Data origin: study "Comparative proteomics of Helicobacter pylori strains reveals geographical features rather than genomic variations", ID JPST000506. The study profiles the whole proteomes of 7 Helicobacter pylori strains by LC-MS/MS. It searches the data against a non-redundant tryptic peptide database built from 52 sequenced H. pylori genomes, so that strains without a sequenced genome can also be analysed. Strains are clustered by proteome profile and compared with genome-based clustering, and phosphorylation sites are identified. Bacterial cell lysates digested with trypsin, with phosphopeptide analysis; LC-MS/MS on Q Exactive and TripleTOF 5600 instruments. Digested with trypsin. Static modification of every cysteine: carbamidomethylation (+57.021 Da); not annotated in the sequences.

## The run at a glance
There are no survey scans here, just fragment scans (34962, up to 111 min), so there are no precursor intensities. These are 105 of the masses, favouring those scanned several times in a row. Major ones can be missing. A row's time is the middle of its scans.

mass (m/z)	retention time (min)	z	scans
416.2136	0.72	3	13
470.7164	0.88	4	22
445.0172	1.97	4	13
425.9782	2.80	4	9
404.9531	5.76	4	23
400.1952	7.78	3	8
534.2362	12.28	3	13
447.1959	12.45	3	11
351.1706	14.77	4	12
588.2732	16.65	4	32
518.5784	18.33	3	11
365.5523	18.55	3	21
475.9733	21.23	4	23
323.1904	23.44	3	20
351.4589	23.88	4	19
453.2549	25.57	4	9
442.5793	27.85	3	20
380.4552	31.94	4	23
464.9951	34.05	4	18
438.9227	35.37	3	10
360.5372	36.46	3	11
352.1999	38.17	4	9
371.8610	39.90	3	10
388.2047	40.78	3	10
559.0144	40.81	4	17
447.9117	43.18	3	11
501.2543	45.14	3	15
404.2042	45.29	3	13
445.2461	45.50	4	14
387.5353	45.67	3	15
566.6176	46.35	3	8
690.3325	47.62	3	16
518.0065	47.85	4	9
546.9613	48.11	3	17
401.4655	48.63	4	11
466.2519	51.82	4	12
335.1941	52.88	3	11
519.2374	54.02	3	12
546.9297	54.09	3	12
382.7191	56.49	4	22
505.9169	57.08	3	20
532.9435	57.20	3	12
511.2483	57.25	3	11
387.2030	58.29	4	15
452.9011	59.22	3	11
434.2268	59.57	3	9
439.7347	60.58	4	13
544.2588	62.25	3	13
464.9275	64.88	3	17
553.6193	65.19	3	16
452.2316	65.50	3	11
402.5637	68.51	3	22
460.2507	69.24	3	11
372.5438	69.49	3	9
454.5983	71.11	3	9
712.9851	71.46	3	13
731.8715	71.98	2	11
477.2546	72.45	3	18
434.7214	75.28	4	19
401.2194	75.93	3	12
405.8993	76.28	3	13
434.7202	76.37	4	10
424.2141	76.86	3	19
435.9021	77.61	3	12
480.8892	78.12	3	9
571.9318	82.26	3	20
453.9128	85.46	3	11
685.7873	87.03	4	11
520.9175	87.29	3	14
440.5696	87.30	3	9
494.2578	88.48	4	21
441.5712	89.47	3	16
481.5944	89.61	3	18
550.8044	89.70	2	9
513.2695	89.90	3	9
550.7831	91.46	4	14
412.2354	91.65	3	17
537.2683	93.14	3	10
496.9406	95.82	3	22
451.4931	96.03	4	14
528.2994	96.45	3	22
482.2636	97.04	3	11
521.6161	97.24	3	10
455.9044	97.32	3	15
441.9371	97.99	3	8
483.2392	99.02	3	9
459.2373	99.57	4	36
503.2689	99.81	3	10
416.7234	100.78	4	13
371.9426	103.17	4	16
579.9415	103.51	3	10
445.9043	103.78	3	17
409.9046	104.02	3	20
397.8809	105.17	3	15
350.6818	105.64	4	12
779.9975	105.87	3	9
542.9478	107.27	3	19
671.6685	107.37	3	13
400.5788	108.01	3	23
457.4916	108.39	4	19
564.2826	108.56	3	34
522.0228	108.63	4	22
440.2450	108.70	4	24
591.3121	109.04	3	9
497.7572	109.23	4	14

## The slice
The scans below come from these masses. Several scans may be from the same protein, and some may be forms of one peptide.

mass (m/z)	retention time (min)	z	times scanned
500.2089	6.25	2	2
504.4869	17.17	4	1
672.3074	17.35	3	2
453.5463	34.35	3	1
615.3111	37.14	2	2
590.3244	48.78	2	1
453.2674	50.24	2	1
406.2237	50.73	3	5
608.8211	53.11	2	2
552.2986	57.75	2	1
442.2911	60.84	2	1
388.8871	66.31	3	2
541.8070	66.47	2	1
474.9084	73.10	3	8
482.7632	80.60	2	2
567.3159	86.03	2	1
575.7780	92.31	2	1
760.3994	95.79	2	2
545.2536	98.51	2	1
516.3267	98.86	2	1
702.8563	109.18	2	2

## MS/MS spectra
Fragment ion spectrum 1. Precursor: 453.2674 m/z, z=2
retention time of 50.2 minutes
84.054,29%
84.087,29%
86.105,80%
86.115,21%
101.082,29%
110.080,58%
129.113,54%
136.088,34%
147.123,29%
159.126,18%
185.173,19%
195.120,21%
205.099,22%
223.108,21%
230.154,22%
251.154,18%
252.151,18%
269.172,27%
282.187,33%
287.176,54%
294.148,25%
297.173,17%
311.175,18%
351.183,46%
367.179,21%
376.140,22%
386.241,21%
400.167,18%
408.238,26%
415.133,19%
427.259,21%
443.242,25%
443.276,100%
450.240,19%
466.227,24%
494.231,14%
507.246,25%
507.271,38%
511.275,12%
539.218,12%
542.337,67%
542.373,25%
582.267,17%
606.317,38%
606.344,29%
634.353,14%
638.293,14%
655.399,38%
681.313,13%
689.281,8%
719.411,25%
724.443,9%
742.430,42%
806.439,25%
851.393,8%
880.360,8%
Proposed sequence: VSIVGVGM(ox)K (90%)
Source protein: Aspartokinase (lysC, O25827)
Annotated peaks:
y6 606.317
b3-H2O 282.187
y2 294.148
y7 719.411
y8 806.439
y4-CH4SO 386.241
y4 450.240

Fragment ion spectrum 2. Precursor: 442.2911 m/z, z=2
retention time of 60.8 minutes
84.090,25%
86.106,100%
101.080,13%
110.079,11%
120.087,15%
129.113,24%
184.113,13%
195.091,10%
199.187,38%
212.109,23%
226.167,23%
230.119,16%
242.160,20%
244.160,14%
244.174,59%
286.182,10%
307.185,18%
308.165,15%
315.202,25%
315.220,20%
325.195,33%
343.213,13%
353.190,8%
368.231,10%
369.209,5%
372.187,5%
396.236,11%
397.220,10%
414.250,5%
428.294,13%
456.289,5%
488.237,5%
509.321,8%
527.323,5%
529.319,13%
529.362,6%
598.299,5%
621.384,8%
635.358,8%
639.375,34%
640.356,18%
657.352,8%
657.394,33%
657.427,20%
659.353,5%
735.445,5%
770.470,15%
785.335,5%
Proposed sequence: LLQTLAPK (98%)
Source protein: Putative type I restriction-modification system specificity subunit S (hsdS4/5, D2KHW1)
Annotated peaks:
y6-H2O 639.375
y6 657.394
y3 315.202
y6-NH3 640.356
y7 770.470
y4 428.294
b4 456.289

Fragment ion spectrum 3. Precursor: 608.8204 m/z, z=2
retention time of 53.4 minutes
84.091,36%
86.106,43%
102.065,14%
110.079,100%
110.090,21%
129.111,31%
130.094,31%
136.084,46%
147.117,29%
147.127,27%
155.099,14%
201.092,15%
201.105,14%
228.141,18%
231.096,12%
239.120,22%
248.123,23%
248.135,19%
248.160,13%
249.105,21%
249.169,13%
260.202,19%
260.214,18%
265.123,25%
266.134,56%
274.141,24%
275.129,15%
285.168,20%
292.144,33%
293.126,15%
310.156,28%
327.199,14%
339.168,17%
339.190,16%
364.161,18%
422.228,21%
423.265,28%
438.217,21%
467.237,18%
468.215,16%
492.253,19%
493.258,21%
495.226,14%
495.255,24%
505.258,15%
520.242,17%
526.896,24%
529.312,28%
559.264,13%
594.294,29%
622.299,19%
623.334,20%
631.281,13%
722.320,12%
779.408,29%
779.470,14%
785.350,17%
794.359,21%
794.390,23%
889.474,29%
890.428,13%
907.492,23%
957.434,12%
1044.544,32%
Proposed sequence: ATHQGVAEYLK (99%)
Source protein: 26 kDa antigen (F7218_02555, Q93SI8)
Annotated peaks:
b3-H2O 292.144
y9 1044.544
y8-H2O 889.474
b6 594.294
y3 423.265
b3 310.156
b5²⁺ 248.123
b8 794.390
y8 907.492
b5-H2O²⁺ 239.120
b4 438.217
y5 623.334
y2 260.202
a5 467.237
b5 495.226
b9 957.434

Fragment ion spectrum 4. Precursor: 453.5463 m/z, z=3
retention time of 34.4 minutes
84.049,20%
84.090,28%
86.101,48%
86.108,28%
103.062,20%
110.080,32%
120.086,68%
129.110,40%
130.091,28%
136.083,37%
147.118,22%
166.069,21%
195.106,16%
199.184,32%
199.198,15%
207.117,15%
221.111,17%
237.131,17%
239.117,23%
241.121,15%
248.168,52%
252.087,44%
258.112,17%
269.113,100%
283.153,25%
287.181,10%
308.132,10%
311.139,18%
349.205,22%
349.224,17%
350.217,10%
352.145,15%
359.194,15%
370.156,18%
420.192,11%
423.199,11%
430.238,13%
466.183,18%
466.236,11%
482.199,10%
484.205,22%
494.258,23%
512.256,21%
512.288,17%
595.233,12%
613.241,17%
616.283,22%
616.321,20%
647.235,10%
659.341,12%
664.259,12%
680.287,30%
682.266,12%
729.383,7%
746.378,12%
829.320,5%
Proposed sequence: MHTNESFYTTK (99%)
Source protein: Glycosyltransferase family 8 protein (F7218_06430, A0A7K1P199)
Annotated peaks:
y4-H2O 494.258
y3 349.205
b4 484.205
b3 370.156
b4-H2O 466.183
b5 613.241
b3-H2O 352.145
b5-H2O 595.233
y6 746.378
y5 659.341
b6-H2O 682.266
b7-H2O 829.320

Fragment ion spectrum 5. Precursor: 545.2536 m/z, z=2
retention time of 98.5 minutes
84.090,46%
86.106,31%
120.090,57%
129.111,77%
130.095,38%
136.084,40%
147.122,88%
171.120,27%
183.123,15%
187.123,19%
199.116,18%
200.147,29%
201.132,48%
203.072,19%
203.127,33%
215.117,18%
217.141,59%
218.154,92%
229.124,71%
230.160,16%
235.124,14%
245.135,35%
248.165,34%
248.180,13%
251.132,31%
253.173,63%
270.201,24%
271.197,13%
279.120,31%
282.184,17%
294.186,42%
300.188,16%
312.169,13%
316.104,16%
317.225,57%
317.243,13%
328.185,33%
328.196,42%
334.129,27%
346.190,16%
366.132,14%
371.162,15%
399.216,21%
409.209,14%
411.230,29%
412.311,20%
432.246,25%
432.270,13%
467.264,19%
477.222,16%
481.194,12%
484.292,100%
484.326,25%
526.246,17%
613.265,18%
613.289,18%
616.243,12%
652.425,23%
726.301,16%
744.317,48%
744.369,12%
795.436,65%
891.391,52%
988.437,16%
Proposed sequence: TPFMSDYTK (90%)
Source protein: Glycosyltransferase family 8 protein (F7218_06430, A0A7K1P199)
Annotated peaks:
y7 891.391
y6 744.317
y2 248.165
y3 411.230
y5 613.289
y4 526.246
y8 988.437
b4 477.222
y6-H2O 726.301

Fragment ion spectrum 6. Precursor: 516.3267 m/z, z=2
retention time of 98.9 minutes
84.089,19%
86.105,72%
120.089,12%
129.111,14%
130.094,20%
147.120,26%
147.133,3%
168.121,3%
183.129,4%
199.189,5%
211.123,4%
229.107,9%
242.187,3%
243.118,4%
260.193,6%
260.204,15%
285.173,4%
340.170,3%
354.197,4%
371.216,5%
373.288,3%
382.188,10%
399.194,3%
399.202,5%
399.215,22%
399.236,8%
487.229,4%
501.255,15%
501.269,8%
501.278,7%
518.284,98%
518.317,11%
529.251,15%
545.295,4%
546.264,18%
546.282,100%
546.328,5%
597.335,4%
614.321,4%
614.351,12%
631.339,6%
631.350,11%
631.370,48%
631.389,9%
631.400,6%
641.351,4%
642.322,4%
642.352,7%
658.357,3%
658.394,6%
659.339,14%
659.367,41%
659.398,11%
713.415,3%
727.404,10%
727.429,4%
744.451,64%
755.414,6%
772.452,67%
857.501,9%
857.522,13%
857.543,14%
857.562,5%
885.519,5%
Proposed sequence: RAGNFILIK (98%)
Source protein: Arginine--tRNA ligase (argS, P56128)
Annotated peaks:
b5 546.282
a5 518.284
b7 772.452
a7 744.451
a6 631.370
b6 659.367
b4 399.215
b5-NH3 529.251
a8 857.543
a1 129.111
b4-NH3 382.188
b6-NH3 642.352
y2 260.193
b7-NH3 755.414
a4 371.216
b8 885.519
b3 285.173
b6-H2O 641.351
b2-NH3 211.123
y2-H2O 242.187
y3 373.288

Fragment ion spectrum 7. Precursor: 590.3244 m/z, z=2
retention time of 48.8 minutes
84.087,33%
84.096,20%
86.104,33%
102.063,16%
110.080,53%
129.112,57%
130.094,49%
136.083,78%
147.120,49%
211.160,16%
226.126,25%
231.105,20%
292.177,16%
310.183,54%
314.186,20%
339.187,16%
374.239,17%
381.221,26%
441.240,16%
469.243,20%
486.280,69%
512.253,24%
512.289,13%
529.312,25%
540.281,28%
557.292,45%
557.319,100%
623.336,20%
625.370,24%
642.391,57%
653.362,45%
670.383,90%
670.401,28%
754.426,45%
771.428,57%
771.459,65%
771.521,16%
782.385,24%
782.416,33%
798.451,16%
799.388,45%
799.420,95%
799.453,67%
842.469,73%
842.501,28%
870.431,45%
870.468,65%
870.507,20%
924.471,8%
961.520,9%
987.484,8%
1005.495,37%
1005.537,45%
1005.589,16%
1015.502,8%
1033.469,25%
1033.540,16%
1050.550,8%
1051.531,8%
Proposed sequence: RVTEALEAYK (99%)
Source protein: 3,4-dihydroxy-2-butanone 4-phosphate synthase (ribBA, A0AAD1G3M7)
Annotated peaks:
b7 799.420
b6 670.383
a8 842.469
b8 870.468
a1 129.112
a6 642.391
b6-NH3 653.362
y9-H2O 1005.537
b7-NH3 782.416
b5-NH3 540.281
y3 381.221
y5 623.336
b4-NH3 469.243
b9 1033.540
y8 924.471
b9-H2O 1015.502

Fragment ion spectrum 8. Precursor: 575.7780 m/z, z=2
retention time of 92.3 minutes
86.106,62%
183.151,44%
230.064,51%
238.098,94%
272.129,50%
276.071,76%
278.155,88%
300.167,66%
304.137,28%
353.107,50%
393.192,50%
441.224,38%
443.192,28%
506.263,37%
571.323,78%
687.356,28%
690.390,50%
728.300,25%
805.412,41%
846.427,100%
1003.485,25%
Proposed sequence: ANCDLALDMK (45%); alternatively ANCDIALDMK (45%)
Leucine and isoleucine cannot be told apart here.
Source protein: Putative type I restriction-modification system specificity subunit S (hsdS4/5, D2KHW1)
Annotated peaks (top candidate):
y2 278.155
y6 690.390
y7 805.412
y4 506.263

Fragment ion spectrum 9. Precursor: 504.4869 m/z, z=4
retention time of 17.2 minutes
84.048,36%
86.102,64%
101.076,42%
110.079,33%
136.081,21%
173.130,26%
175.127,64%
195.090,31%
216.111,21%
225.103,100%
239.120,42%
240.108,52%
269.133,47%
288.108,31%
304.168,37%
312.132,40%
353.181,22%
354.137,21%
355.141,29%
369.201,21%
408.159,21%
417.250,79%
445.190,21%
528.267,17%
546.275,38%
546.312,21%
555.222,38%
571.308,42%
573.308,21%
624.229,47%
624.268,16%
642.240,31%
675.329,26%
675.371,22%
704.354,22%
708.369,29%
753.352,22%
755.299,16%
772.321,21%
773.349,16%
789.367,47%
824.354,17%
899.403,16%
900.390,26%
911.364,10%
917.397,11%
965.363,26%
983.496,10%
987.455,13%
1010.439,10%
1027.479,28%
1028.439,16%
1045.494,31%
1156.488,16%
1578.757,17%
Proposed sequence: SHSNESLSQQQNEEIER (90%)
Source protein: High-affinity nickel-transport protein NixA (nixA, Q48262)
Annotated peaks:
y3 417.250
b6-H2O 624.229
y6 789.367
b3 312.132
b5 555.222
b6 642.240
y8 1045.494
y8-H2O 1027.479
y7-NH3 900.390
y5 675.329
b4-H2O 408.159
y4-H2O 528.267
b8-H2O 824.354

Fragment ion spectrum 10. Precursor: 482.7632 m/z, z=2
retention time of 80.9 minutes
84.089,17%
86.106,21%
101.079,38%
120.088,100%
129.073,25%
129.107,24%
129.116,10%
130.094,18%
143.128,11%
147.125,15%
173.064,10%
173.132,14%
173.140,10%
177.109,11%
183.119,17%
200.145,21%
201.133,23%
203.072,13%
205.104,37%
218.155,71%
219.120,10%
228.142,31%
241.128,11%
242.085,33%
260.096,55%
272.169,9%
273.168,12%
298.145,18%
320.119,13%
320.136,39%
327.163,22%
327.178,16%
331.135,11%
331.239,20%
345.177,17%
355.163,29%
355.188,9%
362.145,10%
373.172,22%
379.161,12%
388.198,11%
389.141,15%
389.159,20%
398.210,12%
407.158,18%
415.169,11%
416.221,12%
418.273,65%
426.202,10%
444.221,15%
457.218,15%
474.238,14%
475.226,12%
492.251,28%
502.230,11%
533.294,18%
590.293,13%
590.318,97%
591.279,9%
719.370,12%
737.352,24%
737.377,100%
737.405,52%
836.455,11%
Proposed sequence: GAVFGDSLAK (99%)
Source protein: Arginine--tRNA ligase (argS, P56128)
Annotated peaks:
y7 737.377
y6 590.318
y2 218.155
y4 418.273
internal GDSL 373.172
y3 331.239
internal FGDS 407.158
y5 533.294
precursor-NH3²⁺ 474.238
y7-H2O 719.370
y8 836.455

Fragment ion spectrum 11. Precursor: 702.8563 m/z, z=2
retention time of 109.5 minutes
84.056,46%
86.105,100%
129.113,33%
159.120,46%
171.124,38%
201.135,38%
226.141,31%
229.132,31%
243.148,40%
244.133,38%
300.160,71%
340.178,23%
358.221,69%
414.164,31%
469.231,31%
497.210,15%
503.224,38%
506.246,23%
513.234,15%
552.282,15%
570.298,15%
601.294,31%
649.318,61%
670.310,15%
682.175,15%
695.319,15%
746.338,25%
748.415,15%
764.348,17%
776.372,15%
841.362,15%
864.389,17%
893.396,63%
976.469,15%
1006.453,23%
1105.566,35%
Proposed sequence: LGEVLEYDQPNK (90%)
Source protein: Putative type I restriction-modification system specificity subunit S (hsdS4/5, D2KHW1)
Annotated peaks:
b3 300.160
y7 893.396
y2-H2O 243.148
y2-NH3 244.133
y9 1105.566
y5 601.294
y6-H2O 746.338
y6 764.348

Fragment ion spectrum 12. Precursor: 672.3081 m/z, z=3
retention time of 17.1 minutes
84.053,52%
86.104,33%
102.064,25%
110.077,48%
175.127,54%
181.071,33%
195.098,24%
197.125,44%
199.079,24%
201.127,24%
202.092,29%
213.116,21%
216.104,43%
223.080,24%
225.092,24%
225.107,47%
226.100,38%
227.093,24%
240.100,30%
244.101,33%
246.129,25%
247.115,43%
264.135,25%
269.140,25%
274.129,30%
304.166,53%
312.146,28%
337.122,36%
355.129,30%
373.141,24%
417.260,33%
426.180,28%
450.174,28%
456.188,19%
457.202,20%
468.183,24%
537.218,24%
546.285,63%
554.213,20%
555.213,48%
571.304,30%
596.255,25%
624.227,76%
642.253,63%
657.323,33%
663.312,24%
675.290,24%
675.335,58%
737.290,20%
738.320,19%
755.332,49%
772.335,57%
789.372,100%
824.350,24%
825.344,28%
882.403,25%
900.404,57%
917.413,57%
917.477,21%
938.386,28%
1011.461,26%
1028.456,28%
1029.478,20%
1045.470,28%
Same neutral mass as scan 9, in a different charge state and at about the same time. Shared peaks include scan 9's b5, b6, y5 and y6.
Proposed sequence: SHSNESLSQQQNEEIER (99%)
Source protein: High-affinity nickel-transport protein NixA (nixA, Q48262)
Annotated peaks:
y6 789.372
b6-H2O 624.227
y4 546.285
b6 642.253
y5 675.335
y6-NH3 772.335
y7-NH3 900.404
y2 304.166
b7 755.332
b5 555.213
y5-H2O 657.323
b4 426.180
b8-NH3 825.344
y8-NH3 1028.456
y8 1045.470
b8-H2O 824.350
internal HSNE 468.183
b7-NH3 738.320

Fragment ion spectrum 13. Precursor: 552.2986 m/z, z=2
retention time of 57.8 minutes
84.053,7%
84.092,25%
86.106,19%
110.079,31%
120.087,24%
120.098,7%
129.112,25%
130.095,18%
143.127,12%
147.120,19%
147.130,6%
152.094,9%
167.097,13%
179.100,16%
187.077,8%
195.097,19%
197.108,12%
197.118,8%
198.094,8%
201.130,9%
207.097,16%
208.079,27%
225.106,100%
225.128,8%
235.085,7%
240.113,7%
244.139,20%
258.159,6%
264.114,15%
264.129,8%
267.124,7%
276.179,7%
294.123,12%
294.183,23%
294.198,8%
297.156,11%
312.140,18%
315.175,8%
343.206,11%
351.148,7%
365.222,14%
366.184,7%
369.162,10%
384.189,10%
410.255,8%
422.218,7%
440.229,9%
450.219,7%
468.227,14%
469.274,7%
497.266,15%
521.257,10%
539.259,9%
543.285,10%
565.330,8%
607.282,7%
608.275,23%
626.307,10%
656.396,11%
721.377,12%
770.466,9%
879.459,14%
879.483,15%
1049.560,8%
Proposed sequence: SHSGVASIAFK (99%)
Source protein: Aspartokinase (lysC, O25827)
Annotated peaks:
y2 294.183
b7-H2O 608.275
y9 879.483
y3 365.222
b5 468.227
b8-H2O 721.377
b3-H2O 294.123
precursor-H2O²⁺ 543.285
a5 440.229
b6 539.259
y5 565.330

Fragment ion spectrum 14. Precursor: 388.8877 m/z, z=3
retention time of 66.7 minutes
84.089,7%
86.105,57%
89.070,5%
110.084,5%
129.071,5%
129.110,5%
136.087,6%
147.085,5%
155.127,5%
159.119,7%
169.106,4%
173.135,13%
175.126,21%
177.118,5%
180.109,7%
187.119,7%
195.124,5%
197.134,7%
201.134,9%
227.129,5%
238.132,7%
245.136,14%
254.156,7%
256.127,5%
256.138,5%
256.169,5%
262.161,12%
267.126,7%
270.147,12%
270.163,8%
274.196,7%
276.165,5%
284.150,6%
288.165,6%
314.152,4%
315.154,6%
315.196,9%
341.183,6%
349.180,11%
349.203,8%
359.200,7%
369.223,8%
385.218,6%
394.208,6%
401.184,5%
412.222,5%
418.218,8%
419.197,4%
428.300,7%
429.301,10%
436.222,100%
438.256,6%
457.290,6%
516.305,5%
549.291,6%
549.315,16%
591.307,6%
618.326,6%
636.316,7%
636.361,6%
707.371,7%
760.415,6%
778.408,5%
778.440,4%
Proposed sequence: VSSIAASISSSR (90%)
Source protein: Penicillin-binding protein activator LpoB (lpoB, A0AB37UYN0)
Annotated peaks:
y4 436.222
y3 349.180
y7 707.371
y5 549.291
y6-H2O 618.326
b3-H2O 256.127
y8 778.408
internal IAA 256.169

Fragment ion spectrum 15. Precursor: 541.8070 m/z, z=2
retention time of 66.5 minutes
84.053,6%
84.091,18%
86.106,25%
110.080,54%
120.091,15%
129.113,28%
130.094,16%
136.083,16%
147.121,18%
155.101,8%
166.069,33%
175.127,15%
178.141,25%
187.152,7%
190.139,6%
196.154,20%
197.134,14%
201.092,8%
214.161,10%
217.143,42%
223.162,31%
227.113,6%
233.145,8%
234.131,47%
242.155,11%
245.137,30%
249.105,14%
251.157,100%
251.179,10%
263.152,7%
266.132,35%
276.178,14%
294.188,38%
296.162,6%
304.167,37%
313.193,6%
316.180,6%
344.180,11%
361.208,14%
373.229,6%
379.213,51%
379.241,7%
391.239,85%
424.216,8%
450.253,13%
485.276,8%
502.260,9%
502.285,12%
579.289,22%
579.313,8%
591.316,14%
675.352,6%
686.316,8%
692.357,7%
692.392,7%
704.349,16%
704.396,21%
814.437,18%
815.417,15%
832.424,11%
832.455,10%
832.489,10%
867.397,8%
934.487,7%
Proposed sequence: LHQIAEPFK (98%)
Source protein: a variant or close relative of Glycosyltransferase family 8 protein (F7218_06430, A0A7K1P199)
Annotated peaks:
y3 391.239
b3 379.213
y6 704.396
y7-H2O 814.437
y7-NH3 815.417
y5 591.316
y7 832.455
y4-H2O 502.260
y5²⁺ 296.162
b6-NH3 675.352

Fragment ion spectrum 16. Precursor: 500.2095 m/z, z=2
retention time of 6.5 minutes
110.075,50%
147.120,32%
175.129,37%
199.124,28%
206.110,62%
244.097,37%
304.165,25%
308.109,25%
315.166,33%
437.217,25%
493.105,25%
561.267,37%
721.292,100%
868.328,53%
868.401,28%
Proposed sequence: MFCQEER (95%)
Source protein: 3,4-dihydroxy-2-butanone 4-phosphate synthase (ribBA, A0AAD1G3M7)
Annotated peaks:
y5 721.292
y4 561.267
y2 304.165

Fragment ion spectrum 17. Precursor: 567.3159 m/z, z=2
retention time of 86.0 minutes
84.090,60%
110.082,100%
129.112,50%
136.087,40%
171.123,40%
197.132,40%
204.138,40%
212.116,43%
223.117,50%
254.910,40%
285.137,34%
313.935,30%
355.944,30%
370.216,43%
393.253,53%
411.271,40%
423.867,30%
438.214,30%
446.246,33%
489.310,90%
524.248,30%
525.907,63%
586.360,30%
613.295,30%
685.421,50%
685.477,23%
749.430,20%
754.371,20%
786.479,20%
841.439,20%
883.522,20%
Proposed sequence: SYPTPVLTAGK (99%)
Source protein: Putative type I restriction-modification system specificity subunit S (hsdS4/5, D2KHW1)
Annotated peaks:
y5 489.310
y7 685.421
y2 204.138
y9 883.522
y8 786.479
b8-H2O 841.439

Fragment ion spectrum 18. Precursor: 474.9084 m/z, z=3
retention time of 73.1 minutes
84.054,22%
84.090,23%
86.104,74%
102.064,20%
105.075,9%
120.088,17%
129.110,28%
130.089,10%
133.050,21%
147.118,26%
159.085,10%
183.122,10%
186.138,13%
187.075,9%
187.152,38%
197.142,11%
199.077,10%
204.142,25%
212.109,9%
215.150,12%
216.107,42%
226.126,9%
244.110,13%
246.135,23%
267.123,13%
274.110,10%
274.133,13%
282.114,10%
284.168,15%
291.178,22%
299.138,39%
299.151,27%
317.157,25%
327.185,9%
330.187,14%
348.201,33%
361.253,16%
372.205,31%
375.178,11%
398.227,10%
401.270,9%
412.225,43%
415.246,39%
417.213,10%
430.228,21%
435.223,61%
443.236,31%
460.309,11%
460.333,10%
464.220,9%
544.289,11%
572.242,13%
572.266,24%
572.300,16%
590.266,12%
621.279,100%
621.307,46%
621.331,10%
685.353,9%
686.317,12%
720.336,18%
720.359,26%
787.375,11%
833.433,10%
Proposed sequence: SQTLCIVGESGSGK (90%)
Source protein: Peptide ABC transporter ATP-binding protein (BIZ48_00915, A0A1Q9JBD3)
Annotated peaks:
y7 621.279
y5 435.223
b4-H2O 412.225
b3-H2O 299.138
y8 720.359
b4 430.228
b5-H2O 572.242
b5 590.266
b6-NH3 686.317
y5-H2O 417.213
y9 833.433

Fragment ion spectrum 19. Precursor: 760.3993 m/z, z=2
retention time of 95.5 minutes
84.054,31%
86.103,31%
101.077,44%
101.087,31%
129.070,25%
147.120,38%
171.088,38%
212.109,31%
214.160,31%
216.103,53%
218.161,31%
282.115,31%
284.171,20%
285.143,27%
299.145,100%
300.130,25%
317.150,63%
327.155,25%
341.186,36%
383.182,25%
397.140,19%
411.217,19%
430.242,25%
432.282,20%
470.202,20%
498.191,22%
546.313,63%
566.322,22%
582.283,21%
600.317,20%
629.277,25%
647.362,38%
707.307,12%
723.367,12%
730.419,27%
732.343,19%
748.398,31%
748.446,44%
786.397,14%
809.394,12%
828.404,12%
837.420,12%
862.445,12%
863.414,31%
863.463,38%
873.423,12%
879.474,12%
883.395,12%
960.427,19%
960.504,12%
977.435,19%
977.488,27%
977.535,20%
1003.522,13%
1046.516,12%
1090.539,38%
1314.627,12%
Proposed sequence: none found

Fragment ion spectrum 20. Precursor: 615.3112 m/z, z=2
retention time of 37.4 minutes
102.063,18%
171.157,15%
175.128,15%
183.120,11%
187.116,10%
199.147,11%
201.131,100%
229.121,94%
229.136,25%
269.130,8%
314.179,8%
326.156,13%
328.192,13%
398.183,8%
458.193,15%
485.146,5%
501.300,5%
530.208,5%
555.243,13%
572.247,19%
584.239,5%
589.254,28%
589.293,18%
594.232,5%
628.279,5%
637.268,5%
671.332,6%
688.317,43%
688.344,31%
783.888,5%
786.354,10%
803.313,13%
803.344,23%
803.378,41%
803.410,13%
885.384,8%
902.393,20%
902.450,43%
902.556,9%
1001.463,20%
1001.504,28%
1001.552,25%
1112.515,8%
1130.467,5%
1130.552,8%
Proposed sequence: VEVVDVNNGER (99%)
Source protein: Aspartate 1-decarboxylase (panD, A0A7K1NZQ8)
Annotated peaks:
b2 229.121
y8 902.450
y7 803.378
y6 688.344
y9 1001.504
y5-NH3 572.247
y4-NH3 458.193
b3 328.192
y7-NH3 786.354
y10 1130.552
y10-H2O 1112.515

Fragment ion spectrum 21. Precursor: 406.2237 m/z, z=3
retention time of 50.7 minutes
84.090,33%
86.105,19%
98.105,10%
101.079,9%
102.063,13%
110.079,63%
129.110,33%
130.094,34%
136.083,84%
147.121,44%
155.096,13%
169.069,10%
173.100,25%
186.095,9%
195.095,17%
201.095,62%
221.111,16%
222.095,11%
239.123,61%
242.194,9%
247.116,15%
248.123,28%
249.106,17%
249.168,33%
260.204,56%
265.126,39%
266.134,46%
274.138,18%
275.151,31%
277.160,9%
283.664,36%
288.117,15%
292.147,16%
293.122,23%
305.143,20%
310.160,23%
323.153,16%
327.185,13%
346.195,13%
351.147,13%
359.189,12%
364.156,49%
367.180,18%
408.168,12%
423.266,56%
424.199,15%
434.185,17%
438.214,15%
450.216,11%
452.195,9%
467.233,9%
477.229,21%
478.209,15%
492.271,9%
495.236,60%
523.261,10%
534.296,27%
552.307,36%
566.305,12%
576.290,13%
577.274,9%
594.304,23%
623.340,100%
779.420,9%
Same neutral mass as scan 3, in a different charge state, but 3 min earlier. The peaks in common include that scan's b3, b4, b5, b5²⁺, b6, y2, y3 and y5.
Proposed sequence: ATHQGVAEYLK (99%)
Source protein: 26 kDa antigen (F7218_02555, Q93SI8)
Annotated peaks:
y5 623.340
b5 495.236
y3 423.266
y2 260.204
internal AEY 364.156
y4 552.307
b5²⁺ 248.123
y4-H2O 534.296
b3 310.160
b6 594.304
b5-H2O 477.229
b3-H2O 292.147
b5-NH3 478.209
internal THQG 424.199
b4 438.214
b6-H2O 576.290
b6-NH3 577.274

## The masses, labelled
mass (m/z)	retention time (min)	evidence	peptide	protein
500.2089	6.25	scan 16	MFCQEER	ribBA
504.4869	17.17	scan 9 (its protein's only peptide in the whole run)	SHSNESLSQQQNEEIER	nixA (rests on one peptide)
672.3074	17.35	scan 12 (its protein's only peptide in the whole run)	SHSNESLSQQQNEEIER	nixA (rests on one peptide)
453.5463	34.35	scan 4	MHTNESFYTTK	Glycosyltransferase family 8 protein (A0A7K1P199)
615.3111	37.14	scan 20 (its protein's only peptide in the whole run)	VEVVDVNNGER	panD (rests on one peptide)
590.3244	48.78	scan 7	RVTEALEAYK	ribBA
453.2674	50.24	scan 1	VSIVGVGM(ox)K	lysC
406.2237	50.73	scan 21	ATHQGVAEYLK	26 kDa antigen (Q93SI8)
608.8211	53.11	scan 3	ATHQGVAEYLK	26 kDa antigen (Q93SI8)
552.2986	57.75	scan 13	SHSGVASIAFK	lysC
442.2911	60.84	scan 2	LLQTLAPK	hsdS4/5
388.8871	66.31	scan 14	VSSIAASISSSR	lpoB
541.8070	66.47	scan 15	LHQIAEPFK	a variant or close relative of Glycosyltransferase family 8 protein (A0A7K1P199)
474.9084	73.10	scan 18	SQTLCIVGESGSGK	Peptide ABC transporter ATP-binding protein (A0A1Q9JBD3)
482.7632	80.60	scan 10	GAVFGDSLAK	argS
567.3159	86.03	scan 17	SYPTPVLTAGK	hsdS4/5
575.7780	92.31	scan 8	ANCDLALDMK (I or L uncertain)	hsdS4/5
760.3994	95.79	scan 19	not assigned	-
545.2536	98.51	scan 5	TPFMSDYTK	Glycosyltransferase family 8 protein (A0A7K1P199)
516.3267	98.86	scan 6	RAGNFILIK	argS
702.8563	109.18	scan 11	LGEVLEYDQPNK	hsdS4/5

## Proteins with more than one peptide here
- Scans 1 and 13: 2 peptides of Aspartokinase (lysC, O25827). These scans cover residues 343-362 of its 405 residues.
- Scans 2, 8, 11 and 17: 4 peptides of Putative type I restriction-modification system specificity subunit S (hsdS4/5, D2KHW1). These scans cover residues 7-14, 115-124, 249-260 and 271-281 of its 431 residues.
- Scans 4, 5 and 15: 3 peptides of Glycosyltransferase family 8 protein (F7218_06430, A0A7K1P199) or of its close relatives.
- Scans 6 and 10: 2 peptides of Arginine--tRNA ligase (argS, P56128). These scans cover residues 132-141 and 372-380 of its 541 residues.
- Scans 7 and 16: 2 peptides of 3,4-dihydroxy-2-butanone 4-phosphate synthase (ribBA, A0AAD1G3M7). These scans cover residues 5-14 and 209-215 of its 344 residues.